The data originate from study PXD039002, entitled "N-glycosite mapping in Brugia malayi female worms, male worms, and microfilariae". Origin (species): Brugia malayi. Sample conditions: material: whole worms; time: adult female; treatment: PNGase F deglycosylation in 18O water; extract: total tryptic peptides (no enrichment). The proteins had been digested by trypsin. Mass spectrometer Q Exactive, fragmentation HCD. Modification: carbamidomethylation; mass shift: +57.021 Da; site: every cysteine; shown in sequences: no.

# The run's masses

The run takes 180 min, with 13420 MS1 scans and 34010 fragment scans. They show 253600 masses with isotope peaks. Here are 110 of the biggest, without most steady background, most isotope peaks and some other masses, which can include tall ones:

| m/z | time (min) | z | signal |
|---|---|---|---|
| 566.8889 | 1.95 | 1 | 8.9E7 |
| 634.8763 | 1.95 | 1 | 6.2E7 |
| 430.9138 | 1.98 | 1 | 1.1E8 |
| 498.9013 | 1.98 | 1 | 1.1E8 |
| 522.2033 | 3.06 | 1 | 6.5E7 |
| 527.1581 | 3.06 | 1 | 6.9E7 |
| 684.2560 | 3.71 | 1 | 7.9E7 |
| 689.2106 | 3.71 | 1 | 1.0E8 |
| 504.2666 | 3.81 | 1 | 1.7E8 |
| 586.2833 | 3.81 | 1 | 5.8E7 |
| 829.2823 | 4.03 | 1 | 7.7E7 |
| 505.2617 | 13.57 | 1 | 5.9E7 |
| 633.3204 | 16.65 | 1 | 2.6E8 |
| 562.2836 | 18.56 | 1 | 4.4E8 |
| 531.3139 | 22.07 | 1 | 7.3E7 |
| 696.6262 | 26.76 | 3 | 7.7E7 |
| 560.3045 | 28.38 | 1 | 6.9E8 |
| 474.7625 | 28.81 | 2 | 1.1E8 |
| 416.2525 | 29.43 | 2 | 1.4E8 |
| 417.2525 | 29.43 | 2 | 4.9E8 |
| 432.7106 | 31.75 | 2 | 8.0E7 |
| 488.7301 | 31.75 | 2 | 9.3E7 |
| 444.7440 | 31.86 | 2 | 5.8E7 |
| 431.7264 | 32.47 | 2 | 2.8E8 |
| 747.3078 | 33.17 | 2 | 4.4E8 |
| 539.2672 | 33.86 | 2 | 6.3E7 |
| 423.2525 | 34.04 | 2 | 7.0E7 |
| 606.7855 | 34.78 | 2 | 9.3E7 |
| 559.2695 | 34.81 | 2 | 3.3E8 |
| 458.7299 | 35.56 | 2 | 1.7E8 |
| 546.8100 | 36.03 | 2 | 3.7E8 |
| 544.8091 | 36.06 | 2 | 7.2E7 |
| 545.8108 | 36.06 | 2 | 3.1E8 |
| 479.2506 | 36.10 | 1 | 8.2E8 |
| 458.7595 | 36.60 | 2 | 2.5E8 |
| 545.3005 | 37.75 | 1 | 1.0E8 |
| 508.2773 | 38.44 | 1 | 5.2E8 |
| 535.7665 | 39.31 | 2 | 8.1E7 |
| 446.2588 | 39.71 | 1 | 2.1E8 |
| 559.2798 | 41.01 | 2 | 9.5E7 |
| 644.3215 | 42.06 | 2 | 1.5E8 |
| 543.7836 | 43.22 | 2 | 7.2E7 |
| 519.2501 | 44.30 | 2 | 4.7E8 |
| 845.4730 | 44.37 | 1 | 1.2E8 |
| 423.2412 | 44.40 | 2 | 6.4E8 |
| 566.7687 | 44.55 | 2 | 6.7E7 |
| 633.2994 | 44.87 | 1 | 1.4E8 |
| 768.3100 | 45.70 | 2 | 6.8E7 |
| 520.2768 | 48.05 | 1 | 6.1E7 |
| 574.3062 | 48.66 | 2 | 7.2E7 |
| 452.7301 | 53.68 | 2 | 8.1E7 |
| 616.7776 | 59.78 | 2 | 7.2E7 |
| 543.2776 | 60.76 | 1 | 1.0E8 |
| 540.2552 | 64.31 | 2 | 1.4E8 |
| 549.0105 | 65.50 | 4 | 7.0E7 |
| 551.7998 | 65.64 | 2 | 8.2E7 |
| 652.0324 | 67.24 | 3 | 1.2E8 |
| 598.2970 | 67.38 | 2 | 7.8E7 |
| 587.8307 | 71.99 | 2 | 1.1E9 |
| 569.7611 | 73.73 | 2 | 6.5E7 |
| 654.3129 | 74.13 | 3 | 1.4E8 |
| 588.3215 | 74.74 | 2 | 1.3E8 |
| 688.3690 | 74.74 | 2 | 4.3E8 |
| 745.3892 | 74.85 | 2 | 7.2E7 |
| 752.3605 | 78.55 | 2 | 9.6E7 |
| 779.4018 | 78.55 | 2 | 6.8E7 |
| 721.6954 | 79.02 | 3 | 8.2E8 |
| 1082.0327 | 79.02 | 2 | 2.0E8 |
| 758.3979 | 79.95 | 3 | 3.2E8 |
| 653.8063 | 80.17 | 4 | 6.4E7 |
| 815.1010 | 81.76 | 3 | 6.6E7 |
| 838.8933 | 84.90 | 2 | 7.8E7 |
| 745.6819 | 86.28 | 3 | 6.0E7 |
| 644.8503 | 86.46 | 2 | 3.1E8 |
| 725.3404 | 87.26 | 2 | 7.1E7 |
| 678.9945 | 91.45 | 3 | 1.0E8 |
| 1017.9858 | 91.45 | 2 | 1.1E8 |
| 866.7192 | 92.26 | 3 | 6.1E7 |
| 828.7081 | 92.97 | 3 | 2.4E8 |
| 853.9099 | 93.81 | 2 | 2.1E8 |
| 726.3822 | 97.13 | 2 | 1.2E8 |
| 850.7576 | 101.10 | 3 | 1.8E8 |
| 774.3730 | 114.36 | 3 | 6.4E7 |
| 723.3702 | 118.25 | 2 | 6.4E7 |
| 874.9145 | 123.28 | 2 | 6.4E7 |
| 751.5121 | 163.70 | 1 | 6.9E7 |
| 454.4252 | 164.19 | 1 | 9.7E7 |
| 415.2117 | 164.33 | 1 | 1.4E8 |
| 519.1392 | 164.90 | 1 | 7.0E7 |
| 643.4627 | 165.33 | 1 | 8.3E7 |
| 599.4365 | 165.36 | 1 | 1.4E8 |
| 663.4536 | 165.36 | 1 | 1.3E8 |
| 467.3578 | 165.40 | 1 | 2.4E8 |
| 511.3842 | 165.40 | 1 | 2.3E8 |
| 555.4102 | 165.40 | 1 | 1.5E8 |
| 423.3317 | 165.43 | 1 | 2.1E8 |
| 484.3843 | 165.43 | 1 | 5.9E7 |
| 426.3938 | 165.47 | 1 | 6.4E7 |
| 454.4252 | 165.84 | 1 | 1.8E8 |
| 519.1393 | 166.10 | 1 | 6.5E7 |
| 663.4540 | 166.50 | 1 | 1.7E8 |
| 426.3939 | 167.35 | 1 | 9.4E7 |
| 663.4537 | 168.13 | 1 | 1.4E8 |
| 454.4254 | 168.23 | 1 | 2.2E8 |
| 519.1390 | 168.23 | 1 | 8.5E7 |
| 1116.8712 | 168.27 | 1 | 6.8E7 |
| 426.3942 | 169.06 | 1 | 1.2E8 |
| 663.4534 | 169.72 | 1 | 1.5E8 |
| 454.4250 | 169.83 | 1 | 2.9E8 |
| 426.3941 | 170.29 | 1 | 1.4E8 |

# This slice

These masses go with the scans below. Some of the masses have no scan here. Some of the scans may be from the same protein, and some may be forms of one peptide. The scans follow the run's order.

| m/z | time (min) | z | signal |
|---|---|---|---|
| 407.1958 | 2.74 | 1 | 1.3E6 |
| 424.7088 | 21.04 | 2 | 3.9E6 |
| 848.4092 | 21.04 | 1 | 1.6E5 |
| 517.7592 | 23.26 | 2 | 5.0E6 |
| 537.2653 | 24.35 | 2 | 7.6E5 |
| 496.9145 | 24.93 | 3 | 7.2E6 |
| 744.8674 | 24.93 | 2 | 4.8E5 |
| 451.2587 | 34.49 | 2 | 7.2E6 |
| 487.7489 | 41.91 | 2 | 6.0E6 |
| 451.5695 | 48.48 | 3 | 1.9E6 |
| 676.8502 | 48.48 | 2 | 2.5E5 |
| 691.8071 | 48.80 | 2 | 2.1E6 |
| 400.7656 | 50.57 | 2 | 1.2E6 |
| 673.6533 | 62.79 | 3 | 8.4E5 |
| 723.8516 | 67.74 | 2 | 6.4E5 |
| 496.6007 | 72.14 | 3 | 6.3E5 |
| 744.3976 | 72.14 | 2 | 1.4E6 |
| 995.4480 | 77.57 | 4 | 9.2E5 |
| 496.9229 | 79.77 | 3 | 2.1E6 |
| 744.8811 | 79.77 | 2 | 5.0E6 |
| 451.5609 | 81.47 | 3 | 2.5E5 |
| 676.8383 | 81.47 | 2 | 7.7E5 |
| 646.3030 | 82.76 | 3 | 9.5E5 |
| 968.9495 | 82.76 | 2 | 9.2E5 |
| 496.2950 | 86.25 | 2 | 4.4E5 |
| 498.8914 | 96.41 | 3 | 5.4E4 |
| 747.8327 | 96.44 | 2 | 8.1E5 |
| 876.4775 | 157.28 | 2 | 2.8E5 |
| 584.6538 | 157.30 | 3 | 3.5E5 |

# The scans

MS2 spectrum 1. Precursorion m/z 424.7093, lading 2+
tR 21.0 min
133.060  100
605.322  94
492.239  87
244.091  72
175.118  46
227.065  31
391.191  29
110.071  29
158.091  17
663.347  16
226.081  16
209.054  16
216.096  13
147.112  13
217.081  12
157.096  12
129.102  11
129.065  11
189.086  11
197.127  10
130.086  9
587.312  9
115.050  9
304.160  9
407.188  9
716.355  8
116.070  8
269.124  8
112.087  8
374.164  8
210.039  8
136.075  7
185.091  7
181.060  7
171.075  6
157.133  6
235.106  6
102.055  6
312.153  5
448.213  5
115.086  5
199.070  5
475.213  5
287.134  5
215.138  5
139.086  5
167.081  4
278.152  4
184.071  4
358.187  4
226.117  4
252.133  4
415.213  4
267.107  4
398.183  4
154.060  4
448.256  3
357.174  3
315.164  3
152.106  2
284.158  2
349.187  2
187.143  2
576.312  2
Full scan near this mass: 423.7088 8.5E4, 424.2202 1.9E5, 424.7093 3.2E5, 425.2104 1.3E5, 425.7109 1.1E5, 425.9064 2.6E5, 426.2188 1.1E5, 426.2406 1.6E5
Annotation: immonium E 102.055, immonium R-NH3 112.087, y1-NH3 158.091, internal-TS-H2O 171.075, y1 175.118, internal-LT-CO 187.143, internal-TS 189.086, internal-LT-H2O 197.127, internal-SE-H2O 199.070, internal-LT 215.138, a2 216.096, internal-SE 217.081, b2-H2O 226.081, b2-NH3 227.065, b2 244.091, y2-NH3 287.134, y2 304.160, b3 357.174, y6-H2O++ 358.187, y3-NH3 374.164, y3 391.191, y4-NH3 475.213, y4 492.239, y5-H2O 587.312, y5 605.322, y6-NH3 716.355
Ranked matches:
- DQLTSER (firm)
Protein: Major antigen, putative (Bma-lfi-1.1, A0A4E9FCT2)

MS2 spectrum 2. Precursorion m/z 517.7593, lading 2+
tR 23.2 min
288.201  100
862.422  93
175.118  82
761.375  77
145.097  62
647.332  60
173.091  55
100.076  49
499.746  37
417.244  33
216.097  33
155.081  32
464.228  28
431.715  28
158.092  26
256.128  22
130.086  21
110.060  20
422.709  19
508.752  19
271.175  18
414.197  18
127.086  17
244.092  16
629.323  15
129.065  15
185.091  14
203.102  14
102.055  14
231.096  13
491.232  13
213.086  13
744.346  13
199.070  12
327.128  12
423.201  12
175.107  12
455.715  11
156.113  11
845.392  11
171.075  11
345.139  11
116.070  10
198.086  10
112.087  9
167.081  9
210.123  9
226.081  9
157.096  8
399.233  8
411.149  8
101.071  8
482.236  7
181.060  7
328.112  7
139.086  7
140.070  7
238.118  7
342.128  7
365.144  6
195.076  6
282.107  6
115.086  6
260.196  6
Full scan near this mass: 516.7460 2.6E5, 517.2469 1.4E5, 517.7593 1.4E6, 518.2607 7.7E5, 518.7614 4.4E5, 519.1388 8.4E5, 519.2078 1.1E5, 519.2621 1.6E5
Annotation: immonium E 102.055, immonium R-NH3 112.087, a2 145.097, b2-H2O 155.081, y1-NH3 158.092, b2 173.091, internal-TT-CO 175.107, y1 175.118, internal-TT-H2O 185.091, internal-TN-H2O 198.086, internal-TT 203.102, internal-ET-H2O 213.086, internal-TN 216.097, internal-NE-H2O 226.081, internal-ET 231.096, internal-NE 244.092, b3-H2O 256.128, y2-NH3 271.175, y2 288.201, internal-TNE-H2O 327.128, internal-TNE 345.139, y3-H2O 399.233, y3 417.244, y7-H2O++ 422.709, y7-NH3++ 423.201, y7++ 431.715, y8++ 482.236, precursor-H2O++ 508.752, y5-H2O 629.323, y5 647.332, y6-NH3 744.346, y6 761.375, y7-NH3 845.392, y7 862.422
Ranked matches:
- ATTNETELR (firm)
Protein: Major antigen, putative (Bma-lfi-1.1, A0A4E9FCT2)

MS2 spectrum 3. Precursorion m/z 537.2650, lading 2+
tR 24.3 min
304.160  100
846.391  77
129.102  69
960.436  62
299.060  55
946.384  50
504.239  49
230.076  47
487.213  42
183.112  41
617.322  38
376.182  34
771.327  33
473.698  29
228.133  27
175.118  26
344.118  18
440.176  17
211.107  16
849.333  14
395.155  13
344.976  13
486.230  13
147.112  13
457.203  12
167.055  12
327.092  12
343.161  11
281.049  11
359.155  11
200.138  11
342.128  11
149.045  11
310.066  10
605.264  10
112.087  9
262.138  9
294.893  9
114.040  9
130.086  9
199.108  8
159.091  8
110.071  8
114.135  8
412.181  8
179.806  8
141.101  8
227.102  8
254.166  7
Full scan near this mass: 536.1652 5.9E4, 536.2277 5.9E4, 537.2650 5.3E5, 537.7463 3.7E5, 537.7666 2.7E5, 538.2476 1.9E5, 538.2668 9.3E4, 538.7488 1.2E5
Annotation: y1-H2O 129.102, y1-NH3 130.086, y1 147.112, a2 200.138, b2-NH3 211.107, b2 228.133, y2 262.138, b3 343.161, internal-NDN 344.118, y3-NH3 359.155, y3 376.182, b4-NH3 440.176, b4 457.203, y4-H2O 486.230, y4-NH3 487.213, y4 504.239, y5 617.322, y7 846.391, y8 960.436
Ranked matches:
- INDNIQNDK (firm)
Protein: NUC domain-containing protein (Bm1593, A0A4E9FR75)
Apparently also in the isolation window: KPEDWDER, 2+, precursor 537.75. Ions: y1 175.118, y2 304.160, y4 605.264, b6 771.327, y6 849.333, y7 946.384

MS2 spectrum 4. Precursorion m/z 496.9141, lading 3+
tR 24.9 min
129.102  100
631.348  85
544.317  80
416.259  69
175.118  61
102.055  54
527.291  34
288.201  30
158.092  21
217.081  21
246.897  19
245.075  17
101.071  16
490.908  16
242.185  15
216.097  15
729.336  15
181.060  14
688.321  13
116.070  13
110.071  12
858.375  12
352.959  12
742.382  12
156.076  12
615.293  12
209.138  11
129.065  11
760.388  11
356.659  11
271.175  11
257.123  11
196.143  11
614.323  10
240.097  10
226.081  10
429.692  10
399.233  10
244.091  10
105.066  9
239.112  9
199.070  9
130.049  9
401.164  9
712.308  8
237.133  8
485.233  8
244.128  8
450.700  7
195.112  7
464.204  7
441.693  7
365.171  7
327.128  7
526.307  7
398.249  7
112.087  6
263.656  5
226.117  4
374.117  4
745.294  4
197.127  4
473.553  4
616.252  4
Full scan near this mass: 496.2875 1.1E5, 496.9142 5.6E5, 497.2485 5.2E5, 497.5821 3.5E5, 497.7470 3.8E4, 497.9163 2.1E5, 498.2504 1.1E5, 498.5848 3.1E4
Annotation: immonium Q 101.071, immonium E 102.055, immonium R-NH3 112.087, y1-NH3 158.092, y1 175.118, internal-ES-H2O 199.070, internal-SQ 216.097, internal-ES 217.081, internal-EN-H2O 226.081, b2 242.185, internal-EN 244.091, internal-KD 244.128, internal-DE 245.075, internal-QQ 257.123, y2-NH3 271.175, y2 288.201, b6-NH3++ 356.659, b6++ 365.171, internal-DEE 374.117, y3-H2O 398.249, y3-NH3 399.233, y3 416.259, b7++ 429.692, b8-H2O++ 464.204, precursor-H2O+++ 490.908, y4-H2O 526.307, y4-NH3 527.291, y4 544.317, y5-NH3 614.323, b5 615.293, y5 631.348, y11++ 688.321, b6-NH3 712.308, b6 729.336, y6-H2O 742.382, y6 760.388, b7 858.375
Ranked matches:
- LKDEENESQQIR (firm)
Protein: Major antigen, putative (Bma-lfi-1.1, A0A4E9FCT2)

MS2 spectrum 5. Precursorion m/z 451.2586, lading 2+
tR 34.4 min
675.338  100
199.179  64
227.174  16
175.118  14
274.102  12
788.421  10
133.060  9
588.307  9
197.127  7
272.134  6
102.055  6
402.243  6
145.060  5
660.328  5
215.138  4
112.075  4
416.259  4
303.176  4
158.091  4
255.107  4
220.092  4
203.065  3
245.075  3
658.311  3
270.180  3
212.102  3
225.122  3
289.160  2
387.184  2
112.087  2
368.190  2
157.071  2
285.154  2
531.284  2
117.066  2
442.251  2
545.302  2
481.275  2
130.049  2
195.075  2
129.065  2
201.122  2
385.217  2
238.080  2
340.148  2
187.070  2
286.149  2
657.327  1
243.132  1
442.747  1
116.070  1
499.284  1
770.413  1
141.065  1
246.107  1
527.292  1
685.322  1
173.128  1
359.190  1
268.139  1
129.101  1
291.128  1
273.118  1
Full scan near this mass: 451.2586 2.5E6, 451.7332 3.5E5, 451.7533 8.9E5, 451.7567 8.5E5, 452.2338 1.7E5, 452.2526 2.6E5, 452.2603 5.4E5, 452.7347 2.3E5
Annotation: immonium E 102.055, immonium R-NH3 112.087, internal-SG-CO 117.066, internal-SG 145.060, y1-NH3 158.091, internal-IS-CO 173.128, y1 175.118, internal-GE 187.070, a2 199.179, internal-IS 201.122, internal-EI-CO 215.138, internal-EI-H2O 225.122, b2 227.174, internal-EI 243.132, y2-NH3 272.134, internal-SGE 274.102, y2 289.160, y3-NH3 385.217, internal-ISGE 387.184, y3 402.243, precursor-H2O++ 442.251, precursor-NH3++ 442.747, y4 531.284, y5 588.307, y6-H2O 657.327, y6-NH3 658.311, y6 675.338, y7-H2O 770.413, y7 788.421
Ranked matches:
- IISGEINR (firm)
Protein: Major antigen, putative (Bma-lfi-1.1, A0A4E9FCT2)

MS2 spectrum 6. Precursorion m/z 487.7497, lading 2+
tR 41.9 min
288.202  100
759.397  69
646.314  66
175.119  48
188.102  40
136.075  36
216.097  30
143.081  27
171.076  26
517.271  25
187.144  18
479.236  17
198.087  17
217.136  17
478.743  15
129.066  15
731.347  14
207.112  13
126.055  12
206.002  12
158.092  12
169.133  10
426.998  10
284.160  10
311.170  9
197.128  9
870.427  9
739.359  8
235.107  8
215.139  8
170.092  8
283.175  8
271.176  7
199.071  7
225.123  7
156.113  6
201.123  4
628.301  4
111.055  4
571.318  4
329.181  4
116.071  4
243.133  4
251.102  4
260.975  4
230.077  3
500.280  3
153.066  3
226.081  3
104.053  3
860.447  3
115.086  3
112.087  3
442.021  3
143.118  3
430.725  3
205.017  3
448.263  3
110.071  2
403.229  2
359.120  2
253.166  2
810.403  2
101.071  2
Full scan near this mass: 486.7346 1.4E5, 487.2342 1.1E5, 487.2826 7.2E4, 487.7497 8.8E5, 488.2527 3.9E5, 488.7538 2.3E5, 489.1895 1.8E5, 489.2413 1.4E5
Annotation: immonium R-NH3 112.087, y1-NH3 158.092, y1 175.119, internal-TL-CO 187.144, a2 188.102, internal-TL-H2O 197.128, b2-H2O 198.087, b2-NH3 199.071, internal-TL 215.139, b2 216.097, internal-LE-H2O 225.123, internal-ND 230.077, internal-LE 243.133, y2-NH3 271.176, y2 288.202, b3-H2O 311.170, b3 329.181, internal-END 359.120, y3 403.229, y7++ 430.725, precursor-H2O++ 478.743, precursor-NH3++ 479.236, y4 517.271, y5-H2O 628.301, y5 646.314, y6 759.397, y7 860.447
Ranked matches:
- NTLENDLR (firm)
Protein: Major antigen, putative (Bma-lfi-1.1, A0A4E9FCT2)

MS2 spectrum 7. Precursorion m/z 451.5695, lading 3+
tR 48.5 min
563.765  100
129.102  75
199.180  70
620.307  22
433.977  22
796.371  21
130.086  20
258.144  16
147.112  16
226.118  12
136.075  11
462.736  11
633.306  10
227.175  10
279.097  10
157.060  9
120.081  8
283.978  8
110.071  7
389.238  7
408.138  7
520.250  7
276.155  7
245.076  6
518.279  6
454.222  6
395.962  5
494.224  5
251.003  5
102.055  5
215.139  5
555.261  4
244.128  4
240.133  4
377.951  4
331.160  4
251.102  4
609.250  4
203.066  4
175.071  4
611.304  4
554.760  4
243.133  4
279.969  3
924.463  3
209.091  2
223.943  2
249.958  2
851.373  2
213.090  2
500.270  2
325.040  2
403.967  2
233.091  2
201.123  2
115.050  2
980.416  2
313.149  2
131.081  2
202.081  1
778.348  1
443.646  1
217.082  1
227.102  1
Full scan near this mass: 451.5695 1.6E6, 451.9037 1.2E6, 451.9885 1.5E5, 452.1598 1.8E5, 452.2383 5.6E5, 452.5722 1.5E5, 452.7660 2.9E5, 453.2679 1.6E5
Annotation: immonium E 102.055, y1-H2O 129.102, y1-NH3 130.086, immonium Y 136.075, y1 147.112, internal-SD-CO 175.071, a2 199.180, internal-IS 201.123, internal-SD 203.066, internal-EL-CO 215.139, internal-DE-CO 217.082, b2 227.175, internal-EL 243.133, internal-DK 244.128, internal-DE 245.076, internal-YD-CO 251.102, y2-H2O 258.144, y2 276.155, internal-YD 279.097, internal-SDK-H2O 313.149, internal-SDK 331.160, y3 389.238, internal-YDE 408.138, y7-NH3++ 454.222, y7++ 462.736, internal-SDKY 494.224, y4-H2O 500.270, y4 518.279, y8++ 520.250, y9-H2O++ 554.760, y9-H2O++ iso1 555.261, y9++ 563.765, y10-H2O++ 611.304, y10++ 620.307, y5 633.306, y6 796.371, y7 924.463
Ranked matches:
- LISDKYDELEK (firm)
Protein: Major antigen, putative (Bma-lfi-1.1, A0A4E9FCT2)

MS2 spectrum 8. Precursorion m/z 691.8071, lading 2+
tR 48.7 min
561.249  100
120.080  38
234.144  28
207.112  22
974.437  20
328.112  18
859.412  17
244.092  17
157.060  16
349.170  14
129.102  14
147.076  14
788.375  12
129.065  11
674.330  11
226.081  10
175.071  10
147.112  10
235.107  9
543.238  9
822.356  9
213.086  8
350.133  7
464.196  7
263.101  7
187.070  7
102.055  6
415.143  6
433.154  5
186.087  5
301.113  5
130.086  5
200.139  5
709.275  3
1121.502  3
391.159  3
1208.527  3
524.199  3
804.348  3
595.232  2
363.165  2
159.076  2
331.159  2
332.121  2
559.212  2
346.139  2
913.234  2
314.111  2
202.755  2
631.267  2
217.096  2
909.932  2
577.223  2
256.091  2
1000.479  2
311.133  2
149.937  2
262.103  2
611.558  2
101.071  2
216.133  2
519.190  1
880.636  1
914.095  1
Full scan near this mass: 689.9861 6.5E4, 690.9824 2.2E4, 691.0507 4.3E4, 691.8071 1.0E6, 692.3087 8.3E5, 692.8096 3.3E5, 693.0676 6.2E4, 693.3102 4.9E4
Annotation: immonium F 120.080, y1-H2O 129.102, y1-NH3 130.086, a2 147.076, y1 147.112, b2-H2O 157.060, internal-DA-CO 159.076, b2 175.071, internal-AN 186.087, internal-DA 187.070, internal-SF-CO 207.112, internal-PD 213.086, y2-H2O 216.133, internal-SF-H2O 217.096, y2 234.144, internal-SF 235.107, b3-H2O 244.092, b3 262.103, internal-FD 263.101, internal-DAN 301.113, internal-PDD 328.112, y3-H2O 331.159, internal-SFD-H2O 332.121, y3 349.170, internal-SFD 350.133, b4-H2O 391.159, internal-PDDS 415.143, y4 464.196, b5 524.199, y5-H2O 543.238, y5 561.249, b6-H2O 577.223, b6 595.232, y6 674.330, b7 709.275, y7 788.375, b8-H2O 804.348, b8 822.356, y8 859.412, y9 974.437, y10 1121.502, y11 1208.527
Ranked matches:
- SSSFDANIPDDSK (firm)
Protein: Major antigen, putative (Bma-lfi-1.1, A0A4E9FCT2)

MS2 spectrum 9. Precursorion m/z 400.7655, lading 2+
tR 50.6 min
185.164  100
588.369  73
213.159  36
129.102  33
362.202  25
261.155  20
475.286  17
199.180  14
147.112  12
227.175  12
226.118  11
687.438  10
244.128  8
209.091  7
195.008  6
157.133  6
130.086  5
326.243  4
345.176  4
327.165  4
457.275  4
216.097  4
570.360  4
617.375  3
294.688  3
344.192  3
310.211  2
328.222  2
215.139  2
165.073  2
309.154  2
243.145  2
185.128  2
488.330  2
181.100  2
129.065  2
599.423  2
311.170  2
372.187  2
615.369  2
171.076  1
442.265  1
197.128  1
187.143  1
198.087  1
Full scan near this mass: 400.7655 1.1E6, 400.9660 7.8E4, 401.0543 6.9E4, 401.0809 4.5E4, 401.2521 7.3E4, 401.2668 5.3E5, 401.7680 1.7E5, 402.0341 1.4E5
Annotation: y1-H2O 129.102, y1-NH3 130.086, y1 147.112, a2 185.164, internal-LT-CO 187.143, internal-LT-H2O 197.128, internal-TN-H2O 198.087, internal-LL-CO 199.180, b2 213.159, internal-LT 215.139, internal-TN 216.097, internal-LL 227.175, y2-H2O 243.145, y2-NH3 244.128, y2 261.155, y5++ 294.688, internal-LLT-H2O 310.211, b3 326.243, internal-LLT 328.222, y3-H2O 344.192, y3-NH3 345.176, y3 362.202, internal-LLTN 442.265, y4-H2O 457.275, y4 475.286, y5-H2O 570.360, y5 588.369, y6 687.438
Ranked matches:
- LVLLTNK (fair)
- IVLITNK (speculative)
Protein: Major antigen, putative (Bma-lfi-1.1, A0A4E9FCT2)

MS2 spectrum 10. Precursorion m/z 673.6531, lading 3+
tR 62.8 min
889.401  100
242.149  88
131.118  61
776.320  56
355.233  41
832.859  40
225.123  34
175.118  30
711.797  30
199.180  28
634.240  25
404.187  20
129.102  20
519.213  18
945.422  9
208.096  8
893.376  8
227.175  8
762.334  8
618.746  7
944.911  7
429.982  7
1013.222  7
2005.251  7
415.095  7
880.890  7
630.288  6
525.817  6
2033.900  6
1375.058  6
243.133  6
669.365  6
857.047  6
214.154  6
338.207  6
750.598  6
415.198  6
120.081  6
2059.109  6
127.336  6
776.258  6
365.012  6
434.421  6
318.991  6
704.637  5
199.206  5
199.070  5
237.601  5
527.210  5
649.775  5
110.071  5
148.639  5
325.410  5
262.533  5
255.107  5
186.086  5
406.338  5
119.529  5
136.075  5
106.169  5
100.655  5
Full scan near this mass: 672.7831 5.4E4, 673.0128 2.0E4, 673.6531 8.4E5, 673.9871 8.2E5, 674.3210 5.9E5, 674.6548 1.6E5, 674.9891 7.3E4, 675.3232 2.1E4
Annotation: y1 175.118, internal-LI-CO 199.180, a2 214.154, b2-NH3 225.123, internal-LI 227.175, b2 242.149, internal-IE 243.133, b3-NH3 338.207, b3 355.233, y3 404.187, y4 519.213, y10++ 618.746, y5 634.240, y12++ 711.797, y6 762.334, y13++ 776.320, y14++ 832.859, y15-NH3++ 880.890, y15++ 889.401, y7 893.376, y16-NH3++ 944.911
Ranked matches:
- LQLIESVNNDMKDDNDR (firm)
Protein: Major antigen, putative (Bma-lfi-1.1, A0A4E9FCT2)

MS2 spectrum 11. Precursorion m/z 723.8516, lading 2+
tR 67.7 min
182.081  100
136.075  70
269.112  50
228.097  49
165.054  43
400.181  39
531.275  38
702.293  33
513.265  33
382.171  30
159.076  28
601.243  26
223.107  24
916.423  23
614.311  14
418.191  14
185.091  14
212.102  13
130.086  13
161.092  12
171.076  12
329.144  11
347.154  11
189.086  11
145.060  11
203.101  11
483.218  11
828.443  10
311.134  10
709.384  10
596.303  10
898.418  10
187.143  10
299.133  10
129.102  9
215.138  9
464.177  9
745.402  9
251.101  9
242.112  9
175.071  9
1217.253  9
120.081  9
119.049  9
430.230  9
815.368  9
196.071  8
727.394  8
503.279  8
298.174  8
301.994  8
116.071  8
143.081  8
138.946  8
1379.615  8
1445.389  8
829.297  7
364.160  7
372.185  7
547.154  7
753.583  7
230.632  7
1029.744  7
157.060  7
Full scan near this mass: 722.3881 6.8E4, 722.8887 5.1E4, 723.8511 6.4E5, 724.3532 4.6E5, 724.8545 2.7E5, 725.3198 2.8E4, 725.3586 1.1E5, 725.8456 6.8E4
Annotation: immonium Y 136.075, internal-SG 145.060, internal-SS-H2O 157.060, internal-GT 159.076, a2 161.092, b2-H2O 171.076, internal-SS 175.071, y1 182.081, internal-TT-H2O 185.091, internal-IT-CO 187.143, b2 189.086, internal-TT 203.101, internal-IT 215.138, b3-H2O 228.097, y2-H2O 251.101, y2 269.112, b4-H2O 329.144, b4 347.154, b5-H2O 400.181, b5 418.191, a6 503.279, b6-H2O 513.265, b6 531.275, y6 601.243, b7-H2O 614.311, y7 702.293, b8-H2O 727.394, b8 745.402, y8 815.368, b9-H2O 828.443, y9-H2O 898.418, y9 916.423
Ranked matches:
- TSGTAITLTTGSSSY (firm)
Protein: Major antigen, putative (Bma-lfi-1.1, A0A4E9FCT2)

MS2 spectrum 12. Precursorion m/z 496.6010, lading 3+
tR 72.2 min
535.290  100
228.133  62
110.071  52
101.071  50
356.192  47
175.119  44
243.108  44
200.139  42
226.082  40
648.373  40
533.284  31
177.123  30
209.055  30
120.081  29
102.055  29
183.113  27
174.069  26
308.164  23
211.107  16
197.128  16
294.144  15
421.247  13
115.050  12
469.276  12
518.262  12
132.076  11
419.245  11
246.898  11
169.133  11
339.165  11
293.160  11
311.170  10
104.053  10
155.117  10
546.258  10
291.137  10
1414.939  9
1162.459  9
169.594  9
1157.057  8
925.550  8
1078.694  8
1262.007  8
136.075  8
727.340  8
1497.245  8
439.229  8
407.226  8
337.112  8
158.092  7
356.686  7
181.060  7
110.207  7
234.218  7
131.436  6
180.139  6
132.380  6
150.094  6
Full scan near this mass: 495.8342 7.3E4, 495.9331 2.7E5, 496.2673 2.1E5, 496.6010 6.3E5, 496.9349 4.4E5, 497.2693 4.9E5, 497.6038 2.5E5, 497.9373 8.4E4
Annotation: immonium Q 101.071, immonium E 102.055, immonium M 104.053, y1-NH3 158.092, y1 175.119, a2 200.139, b2-NH3 211.107, b2 228.133, b3-NH3 339.165, b3 356.192, y3 419.245, b4 469.276, y4 533.284
Ranked matches:
- INQLENQLNIMR at M+2 (firm)
Protein: Major antigen, putative (Bma-lfi-1.1, A0A4E9FCT2)

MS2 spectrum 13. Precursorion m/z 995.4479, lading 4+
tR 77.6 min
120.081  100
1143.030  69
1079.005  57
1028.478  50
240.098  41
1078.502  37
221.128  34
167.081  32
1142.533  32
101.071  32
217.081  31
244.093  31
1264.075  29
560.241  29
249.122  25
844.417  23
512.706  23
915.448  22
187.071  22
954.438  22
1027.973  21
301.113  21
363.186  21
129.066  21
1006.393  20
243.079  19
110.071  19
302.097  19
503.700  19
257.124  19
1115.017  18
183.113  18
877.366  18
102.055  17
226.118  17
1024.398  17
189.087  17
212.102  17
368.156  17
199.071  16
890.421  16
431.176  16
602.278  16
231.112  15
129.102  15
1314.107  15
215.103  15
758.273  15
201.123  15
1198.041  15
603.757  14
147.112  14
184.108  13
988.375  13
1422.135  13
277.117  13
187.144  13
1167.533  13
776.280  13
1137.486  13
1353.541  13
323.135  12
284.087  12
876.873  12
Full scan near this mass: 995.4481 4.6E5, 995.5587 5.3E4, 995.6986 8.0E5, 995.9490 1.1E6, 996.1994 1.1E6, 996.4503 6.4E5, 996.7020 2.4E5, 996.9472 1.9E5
Annotation: a1 101.071, immonium E 102.055, immonium H 110.071, immonium F 120.081, y1-H2O 129.102, y1 147.112, b2-NH3 243.079, internal-GEG 244.093, internal-QGA 257.124, internal-DGE-H2O 284.087, internal-DQG 301.113, internal-DGE 302.097, y3 363.186, internal-SEVD 431.176, y5-NH3 602.278, b8-H2O 758.273, b8 776.280, y7 844.417, y8 915.448, y16++ 954.438, b10-H2O 1006.393, b10 1024.398, y17++ 1027.973, y17++ iso1 1028.478, y18++ 1078.502, y18++ iso1 1079.005, b11 1137.486, y20++ 1142.533, y20++ iso1 1143.030, y10 1167.533, y21-NH3++ 1198.041, y22++ 1264.075, b13 1353.541
Ranked matches:
- QMDGEGGTFTLSEVDQGATFEQQQQVHDAPQQQTDK (good)
Protein: Major antigen, putative (Bma-lfi-1.1, A0A4E9FCT2)

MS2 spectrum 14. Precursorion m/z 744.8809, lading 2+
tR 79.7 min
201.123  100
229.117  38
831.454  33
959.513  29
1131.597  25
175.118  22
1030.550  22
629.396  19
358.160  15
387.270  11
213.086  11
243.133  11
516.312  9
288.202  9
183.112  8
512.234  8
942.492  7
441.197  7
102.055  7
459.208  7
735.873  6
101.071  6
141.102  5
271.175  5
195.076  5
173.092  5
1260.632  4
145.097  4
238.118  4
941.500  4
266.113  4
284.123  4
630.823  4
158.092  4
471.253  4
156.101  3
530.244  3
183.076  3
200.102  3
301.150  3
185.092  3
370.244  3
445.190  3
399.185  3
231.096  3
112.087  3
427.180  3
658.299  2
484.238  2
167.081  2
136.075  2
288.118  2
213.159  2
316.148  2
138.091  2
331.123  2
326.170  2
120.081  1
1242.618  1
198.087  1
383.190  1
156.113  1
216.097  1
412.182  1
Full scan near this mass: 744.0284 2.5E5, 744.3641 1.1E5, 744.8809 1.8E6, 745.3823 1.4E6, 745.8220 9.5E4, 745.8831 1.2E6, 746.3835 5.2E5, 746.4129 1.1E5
Annotation: immonium Q 101.071, immonium E 102.055, immonium R-NH3 112.087, internal-TA-CO 145.097, y1-NH3 158.092, internal-TA 173.092, y1 175.118, internal-QS-H2O 198.087, internal-AQ 200.102, a2 201.123, internal-ET-H2O 213.086, internal-VL 213.159, internal-QS 216.097, b2 229.117, internal-ET 231.096, internal-LE 243.133, y2-NH3 271.175, y2 288.202, internal-TAQ 301.150, internal-SDL 316.148, internal-QSD 331.123, b3 358.160, y3-NH3 370.244, y3 387.270, b4-H2O 441.197, internal-SDLE 445.190, b4 459.208, y8-H2O++ 471.253, b5-H2O 512.234, y4 516.312, b5 530.244, y5 629.396, y11++ 630.823, b6 658.299, precursor-H2O++ 735.873, y7 831.454, y8-H2O 941.500, y8-NH3 942.492, y8 959.513, y9 1030.550, y10 1131.597, y11-H2O 1242.618, y11 1260.632
Ranked matches:
- DLETAQSDLEVLR (firm)
Protein: Major antigen, putative (Bma-lfi-1.1, A0A4E9FCT2)

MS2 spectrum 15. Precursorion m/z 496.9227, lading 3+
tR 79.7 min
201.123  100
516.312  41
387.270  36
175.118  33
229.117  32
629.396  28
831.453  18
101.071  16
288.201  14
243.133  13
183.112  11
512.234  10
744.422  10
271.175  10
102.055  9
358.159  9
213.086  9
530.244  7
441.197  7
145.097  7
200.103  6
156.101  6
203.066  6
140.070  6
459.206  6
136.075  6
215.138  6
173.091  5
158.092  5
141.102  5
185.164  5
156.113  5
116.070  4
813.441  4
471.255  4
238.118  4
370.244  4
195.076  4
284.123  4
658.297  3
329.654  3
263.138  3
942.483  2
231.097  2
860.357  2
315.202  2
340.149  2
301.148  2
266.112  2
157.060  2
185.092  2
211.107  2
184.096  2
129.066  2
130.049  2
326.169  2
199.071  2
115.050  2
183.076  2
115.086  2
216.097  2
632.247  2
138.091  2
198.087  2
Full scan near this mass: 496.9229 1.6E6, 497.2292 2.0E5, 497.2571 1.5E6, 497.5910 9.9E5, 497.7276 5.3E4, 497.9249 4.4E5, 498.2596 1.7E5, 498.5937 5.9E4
Same neutral mass as scan 14, in a different charge state and at about the same time. Shared peaks include that scan's b5, b6, y1, y2, y3, y4, y5 and y7.
Annotation: immonium Q 101.071, immonium E 102.055, internal-TA-CO 145.097, y1-NH3 158.092, internal-TA 173.091, y1 175.118, internal-QS-H2O 198.087, internal-AQ 200.103, a2 201.123, internal-SD 203.066, b2-H2O 211.107, internal-ET-H2O 213.086, internal-LE-CO 215.138, internal-QS 216.097, b2 229.117, internal-ET 231.097, internal-LE 243.133, y2-NH3 271.175, y2 288.201, internal-TAQ 301.148, y5++ 315.202, b3-H2O 340.149, b3 358.159, y3-NH3 370.244, y3 387.270, b4-H2O 441.197, b4 459.206, y8-H2O++ 471.255, b5-H2O 512.234, y4 516.312, b5 530.244, y5 629.396, b6 658.297, y6 744.422, y7-H2O 813.441, y7 831.453, b8 860.357, y8-NH3 942.483
Ranked matches:
- DLETAQSDLEVLR (firm)
Protein: Major antigen, putative (Bma-lfi-1.1, A0A4E9FCT2)

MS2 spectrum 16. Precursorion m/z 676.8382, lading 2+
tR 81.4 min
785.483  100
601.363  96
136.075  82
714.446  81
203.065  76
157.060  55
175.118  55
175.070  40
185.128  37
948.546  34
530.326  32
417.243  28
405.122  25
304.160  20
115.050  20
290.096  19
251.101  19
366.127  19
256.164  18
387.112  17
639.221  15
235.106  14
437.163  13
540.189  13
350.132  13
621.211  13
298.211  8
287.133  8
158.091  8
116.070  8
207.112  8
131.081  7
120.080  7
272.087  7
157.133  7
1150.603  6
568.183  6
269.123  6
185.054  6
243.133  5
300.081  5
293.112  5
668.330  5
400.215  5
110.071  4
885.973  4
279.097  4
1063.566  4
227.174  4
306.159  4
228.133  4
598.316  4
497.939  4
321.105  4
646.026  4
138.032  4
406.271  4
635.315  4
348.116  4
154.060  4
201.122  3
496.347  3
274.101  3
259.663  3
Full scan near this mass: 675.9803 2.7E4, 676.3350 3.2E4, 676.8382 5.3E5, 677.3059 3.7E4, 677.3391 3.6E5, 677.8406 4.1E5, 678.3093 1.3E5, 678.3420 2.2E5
Annotation: immonium Y 136.075, internal-AI-CO 157.133, y1-NH3 158.091, a2 175.070, y1 175.118, b2-H2O 185.054, internal-AI 185.128, b2 203.065, internal-YA-CO 207.112, internal-LI 227.174, internal-YA 235.106, internal-IE 243.133, internal-DY-CO 251.101, internal-AIA 256.164, b3-H2O 272.087, internal-DY 279.097, y2-NH3 287.133, b3 290.096, internal-IAL 298.211, y2 304.160, internal-SDY-H2O 348.116, internal-DYA 350.132, internal-SDY 366.127, b4-H2O 387.112, y3-NH3 400.215, b4 405.122, y3 417.243, internal-SDYA 437.163, y4 530.326, a5 540.189, b5 568.183, y5 601.363, b6-H2O 621.211, b6 639.221, y6 714.446, y7 785.483, y8 948.546, y9 1063.566, y10 1150.603
Ranked matches:
- SDSDYAIALIER (firm)
Protein: NUC domain-containing protein (Bm1593, A0A4E9FR75)

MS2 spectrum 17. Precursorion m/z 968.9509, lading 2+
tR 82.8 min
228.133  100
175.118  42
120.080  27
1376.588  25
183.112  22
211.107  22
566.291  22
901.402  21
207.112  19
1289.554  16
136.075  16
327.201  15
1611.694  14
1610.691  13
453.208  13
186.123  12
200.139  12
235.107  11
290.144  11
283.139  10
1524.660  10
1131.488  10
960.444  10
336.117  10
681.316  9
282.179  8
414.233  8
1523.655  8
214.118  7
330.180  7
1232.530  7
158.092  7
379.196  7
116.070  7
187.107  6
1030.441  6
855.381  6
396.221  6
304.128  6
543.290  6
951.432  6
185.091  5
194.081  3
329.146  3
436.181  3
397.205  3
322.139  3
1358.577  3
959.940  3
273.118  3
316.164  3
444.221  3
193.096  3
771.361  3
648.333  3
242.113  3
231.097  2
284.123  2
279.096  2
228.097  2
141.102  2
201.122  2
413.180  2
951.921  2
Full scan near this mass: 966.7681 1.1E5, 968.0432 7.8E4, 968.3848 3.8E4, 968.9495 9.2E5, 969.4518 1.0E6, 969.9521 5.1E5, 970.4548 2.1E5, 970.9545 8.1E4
Annotation: immonium F 120.080, immonium Y 136.075, y1-NH3 158.092, y1 175.118, internal-NV-CO 186.123, internal-VS 187.107, a2 200.139, internal-SF-CO 207.112, b2-NH3 211.107, internal-NV 214.118, b2 228.133, internal-TE 231.097, internal-SF 235.107, y2-NH3 273.118, internal-YD 279.096, y2 290.144, internal-SFS-H2O 304.128, internal-SFS 322.139, b3 327.201, internal-GYD 336.117, b4-H2O 396.221, b4-NH3 397.205, b4 414.233, y3-NH3 436.181, y3 453.208, b5-H2O 543.290, y4 566.291, b6 648.333, y5 681.316, y15++ 855.381, y7 901.402, precursor-H2O++ 959.940, y8 1030.441, y9 1131.488, y10 1232.530, y11 1289.554, y12-H2O 1358.577, y12 1376.588, y13 1523.655, y13 iso1 1524.660, y14 1610.691, y14 iso1 1611.694
Ranked matches:
- LNVSFSGTTEGYDLYDR (firm)
Protein: Major antigen, putative (Bma-lfi-1.1, A0A4E9FCT2)

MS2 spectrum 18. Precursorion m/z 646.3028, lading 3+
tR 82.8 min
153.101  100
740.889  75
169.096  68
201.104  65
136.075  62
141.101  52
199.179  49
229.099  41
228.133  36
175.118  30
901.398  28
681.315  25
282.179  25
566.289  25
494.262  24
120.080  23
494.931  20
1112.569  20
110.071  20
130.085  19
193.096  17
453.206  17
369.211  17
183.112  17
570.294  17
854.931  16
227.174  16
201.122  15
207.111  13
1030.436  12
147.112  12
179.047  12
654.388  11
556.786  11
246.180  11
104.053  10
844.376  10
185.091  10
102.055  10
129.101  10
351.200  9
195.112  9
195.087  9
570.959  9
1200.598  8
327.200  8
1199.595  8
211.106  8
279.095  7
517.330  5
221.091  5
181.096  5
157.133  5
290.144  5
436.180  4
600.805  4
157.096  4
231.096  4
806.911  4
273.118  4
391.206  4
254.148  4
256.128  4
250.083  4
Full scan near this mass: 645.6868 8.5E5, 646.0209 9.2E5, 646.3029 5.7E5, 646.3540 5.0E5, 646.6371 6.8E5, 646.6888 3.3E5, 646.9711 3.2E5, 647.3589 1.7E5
The same neutral mass as scan 17, at another charge and at about the same time. Shared peaks include that scan's b3, y1, y2, y3, y4, y5, y7 and y8.
Annotation: immonium E 102.055, immonium F 120.080, immonium Y 136.075, y1 175.118, b2-NH3 211.106, b2 228.133, y2-NH3 273.118, y2 290.144, b3 327.200, y3-NH3 436.180, y3 453.206, y4 566.289, y5 681.315, y6 844.376, y7 901.398, y8 1030.436
Ranked matches:
- LNVSFSGTTEGYDLYDR (firm)
Protein: Major antigen, putative (Bma-lfi-1.1, A0A4E9FCT2)

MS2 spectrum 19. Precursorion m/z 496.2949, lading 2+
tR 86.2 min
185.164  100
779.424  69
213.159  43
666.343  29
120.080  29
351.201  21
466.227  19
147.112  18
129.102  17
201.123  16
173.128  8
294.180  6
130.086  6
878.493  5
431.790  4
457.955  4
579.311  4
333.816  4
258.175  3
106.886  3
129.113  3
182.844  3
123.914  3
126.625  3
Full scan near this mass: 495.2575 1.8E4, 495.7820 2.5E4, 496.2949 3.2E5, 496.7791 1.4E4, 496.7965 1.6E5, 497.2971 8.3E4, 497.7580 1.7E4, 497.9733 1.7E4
Annotation: immonium F 120.080, y1-H2O 129.102, y1-NH3 130.086, y1 147.112, internal-IS-CO 173.128, a2 185.164, internal-IS 201.123, b2 213.159, y2 294.180, y3 351.201, y4 466.227, y5 579.311, y6 666.343, y7 779.424, y8 878.493
Ranked matches:
- LVISLDGFK (firm)
Protein: NUC domain-containing protein (Bm1593, A0A4E9FR75)

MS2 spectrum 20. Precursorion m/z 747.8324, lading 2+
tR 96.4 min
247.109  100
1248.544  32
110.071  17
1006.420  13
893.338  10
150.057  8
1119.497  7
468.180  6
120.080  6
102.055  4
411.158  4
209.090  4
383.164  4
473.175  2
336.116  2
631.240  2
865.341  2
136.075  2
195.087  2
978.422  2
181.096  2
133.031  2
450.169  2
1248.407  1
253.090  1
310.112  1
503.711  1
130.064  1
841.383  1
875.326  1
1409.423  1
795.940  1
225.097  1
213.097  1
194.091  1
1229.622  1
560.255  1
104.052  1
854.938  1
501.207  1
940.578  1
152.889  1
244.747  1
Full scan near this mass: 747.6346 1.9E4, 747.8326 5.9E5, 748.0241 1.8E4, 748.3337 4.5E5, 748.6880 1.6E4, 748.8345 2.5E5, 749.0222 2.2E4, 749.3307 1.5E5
Annotation: immonium E 102.055, immonium M 104.052, immonium H 110.071, immonium F 120.080, immonium Y 136.075, y1 150.057, internal-HG 195.087, internal-DH-CO 225.097, y2 247.109, internal-DH 253.090, internal-GDH 310.112, internal-GYD 336.116, a4 383.164, b4 411.158, b5-H2O 450.169, b5 468.180, internal-DHGY 473.175, b9++ 503.711, b10++ 560.255, b6 631.240, a8 865.341, b8-H2O 875.326, b8 893.338, a9 978.422, b9 1006.420, b10 1119.497, b11 1248.544
Ranked matches:
- TGDHGYDFILEPM (firm)
Protein: NUC domain-containing protein (Bm1593, A0A4E9FR75)

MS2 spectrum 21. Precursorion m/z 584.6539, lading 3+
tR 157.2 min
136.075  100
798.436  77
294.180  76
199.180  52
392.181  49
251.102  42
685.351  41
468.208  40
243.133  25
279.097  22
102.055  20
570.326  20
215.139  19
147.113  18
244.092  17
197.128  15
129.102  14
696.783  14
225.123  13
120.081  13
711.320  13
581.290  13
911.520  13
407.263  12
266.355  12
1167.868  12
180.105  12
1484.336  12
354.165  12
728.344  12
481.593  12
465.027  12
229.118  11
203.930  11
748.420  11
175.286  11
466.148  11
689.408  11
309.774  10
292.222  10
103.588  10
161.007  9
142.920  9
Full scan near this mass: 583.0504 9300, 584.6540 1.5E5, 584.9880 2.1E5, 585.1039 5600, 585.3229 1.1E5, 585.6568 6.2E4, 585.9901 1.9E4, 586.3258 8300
Annotation: a1 102.055, immonium F 120.081, y1-H2O 129.102, immonium Y 136.075, y1 147.113, a2 215.139, b2-H2O 225.123, internal-LD 229.118, b2 243.133, internal-EN 244.092, internal-DY-CO 251.102, internal-DY 279.097, y2 294.180, b3-H2O 354.165, internal-LDY 392.181, y3 407.263, b4-H2O 468.208, y4 570.326, b5-H2O 581.290, y5 685.351, b6-NH3 711.320, b6 728.344, y6 798.436, y7 911.520
Ranked matches:
- ELENLELILDYLFK (firm)
Protein: NUC domain-containing protein (Bm1593, A0A4E9FR75)

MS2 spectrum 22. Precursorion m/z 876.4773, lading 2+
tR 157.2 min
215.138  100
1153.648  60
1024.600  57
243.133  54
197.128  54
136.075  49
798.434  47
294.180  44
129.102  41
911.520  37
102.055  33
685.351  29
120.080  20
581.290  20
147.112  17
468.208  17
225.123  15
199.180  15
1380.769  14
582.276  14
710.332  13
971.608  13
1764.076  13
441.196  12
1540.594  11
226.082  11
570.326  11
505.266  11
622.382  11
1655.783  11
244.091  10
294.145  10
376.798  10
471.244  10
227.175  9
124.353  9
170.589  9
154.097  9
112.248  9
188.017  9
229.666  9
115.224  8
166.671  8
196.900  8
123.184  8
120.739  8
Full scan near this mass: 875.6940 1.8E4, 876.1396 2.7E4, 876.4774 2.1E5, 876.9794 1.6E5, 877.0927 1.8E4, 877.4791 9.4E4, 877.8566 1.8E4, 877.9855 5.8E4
The same neutral mass as scan 21, in a different charge state and at about the same time. Recurring here: that scan's b2, y1, y2, y4, y5, y6 and y7.
Annotation: a1 102.055, immonium F 120.080, y1-H2O 129.102, immonium Y 136.075, y1 147.112, internal-LI-CO 199.180, a2 215.138, b2-H2O 225.123, internal-EN-H2O 226.082, internal-LI 227.175, b2 243.133, internal-EN 244.091, y2 294.180, b4-H2O 468.208, internal-ILDY 505.266, y4 570.326, b5-H2O 581.290, b5-NH3 582.276, y5 685.351, b6-H2O 710.332, y6 798.434, y7 911.520, y8 1024.600, y9 1153.648, y11 1380.769
Ranked matches:
- ELENLELILDYLFK (firm)
Protein: NUC domain-containing protein (Bm1593, A0A4E9FR75)

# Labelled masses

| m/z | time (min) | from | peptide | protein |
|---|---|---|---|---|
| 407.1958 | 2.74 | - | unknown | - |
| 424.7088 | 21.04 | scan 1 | DQLTSER | Bma-lfi-1.1 |
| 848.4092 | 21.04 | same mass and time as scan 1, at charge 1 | DQLTSER | Bma-lfi-1.1 |
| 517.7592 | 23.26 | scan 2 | ATTNETELR | Bma-lfi-1.1 |
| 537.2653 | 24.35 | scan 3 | INDNIQNDK | NUC domain-containing protein (A0A4E9FR75) |
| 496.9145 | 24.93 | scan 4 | LKDEENESQQIR | Bma-lfi-1.1 |
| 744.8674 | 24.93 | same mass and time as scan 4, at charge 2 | LKDEENESQQIR | Bma-lfi-1.1 |
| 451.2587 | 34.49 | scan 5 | IISGEINR | Bma-lfi-1.1 |
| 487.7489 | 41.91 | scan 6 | NTLENDLR | Bma-lfi-1.1 |
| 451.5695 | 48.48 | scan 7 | LISDKYDELEK | Bma-lfi-1.1 |
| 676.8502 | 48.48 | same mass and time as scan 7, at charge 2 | LISDKYDELEK | Bma-lfi-1.1 |
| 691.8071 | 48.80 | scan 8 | SSSFDANIPDDSK | Bma-lfi-1.1 |
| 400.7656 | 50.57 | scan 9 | LVLLTNK (I or L uncertain) | Bma-lfi-1.1 |
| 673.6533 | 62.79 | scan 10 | LQLIESVNNDMKDDNDR | Bma-lfi-1.1 |
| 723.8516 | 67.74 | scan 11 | TSGTAITLTTGSSSY | Bma-lfi-1.1 |
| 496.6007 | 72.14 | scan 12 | INQLENQLNIMR at M+2 | Bma-lfi-1.1 |
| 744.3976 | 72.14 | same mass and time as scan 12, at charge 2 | INQLENQLNIMR at M+2 | Bma-lfi-1.1 |
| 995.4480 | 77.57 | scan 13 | QMDGEGGTFTLSEVDQGATFEQQQQVHDAPQQQTDK | Bma-lfi-1.1 |
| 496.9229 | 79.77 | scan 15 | DLETAQSDLEVLR | Bma-lfi-1.1 |
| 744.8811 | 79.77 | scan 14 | DLETAQSDLEVLR | Bma-lfi-1.1 |
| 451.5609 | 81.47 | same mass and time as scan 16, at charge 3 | SDSDYAIALIER | NUC domain-containing protein (A0A4E9FR75) |
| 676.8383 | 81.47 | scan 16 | SDSDYAIALIER | NUC domain-containing protein (A0A4E9FR75) |
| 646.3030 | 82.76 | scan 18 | LNVSFSGTTEGYDLYDR | Bma-lfi-1.1 |
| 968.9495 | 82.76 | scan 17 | LNVSFSGTTEGYDLYDR | Bma-lfi-1.1 |
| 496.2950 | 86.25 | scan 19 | LVISLDGFK | NUC domain-containing protein (A0A4E9FR75) |
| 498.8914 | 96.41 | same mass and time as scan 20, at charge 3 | TGDHGYDFILEPM | NUC domain-containing protein (A0A4E9FR75) |
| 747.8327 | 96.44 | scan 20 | TGDHGYDFILEPM | NUC domain-containing protein (A0A4E9FR75) |
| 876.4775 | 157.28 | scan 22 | ELENLELILDYLFK | NUC domain-containing protein (A0A4E9FR75) |
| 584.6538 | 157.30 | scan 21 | ELENLELILDYLFK | NUC domain-containing protein (A0A4E9FR75) |

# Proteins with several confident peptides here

- Scans 1, 2, 4, 5, 6, 7, 8, 9, 10, 11, 12, 13, 14, 15, 17 and 18: 14 peptides of Major antigen, putative (Bma-lfi-1.1, A0A4E9FCT2). These scans cover residues 1490-1502, 1519-1530, 1554-1570, 1578-1586, 1698-1705, 1720-1730, 1799-1805, 1839-1857, 1867-1891, 1909-1921, 1942-1956 and 1987-2022 of its 2029 residues.
- Scans 3, 16, 19, 20, 21 and 22: 5 peptides of NUC domain-containing protein (Bm1593, A0A4E9FR75). These scans cover residues 39-47, 213-226, 348-360, 433-441 and 475-486 of its 687 residues.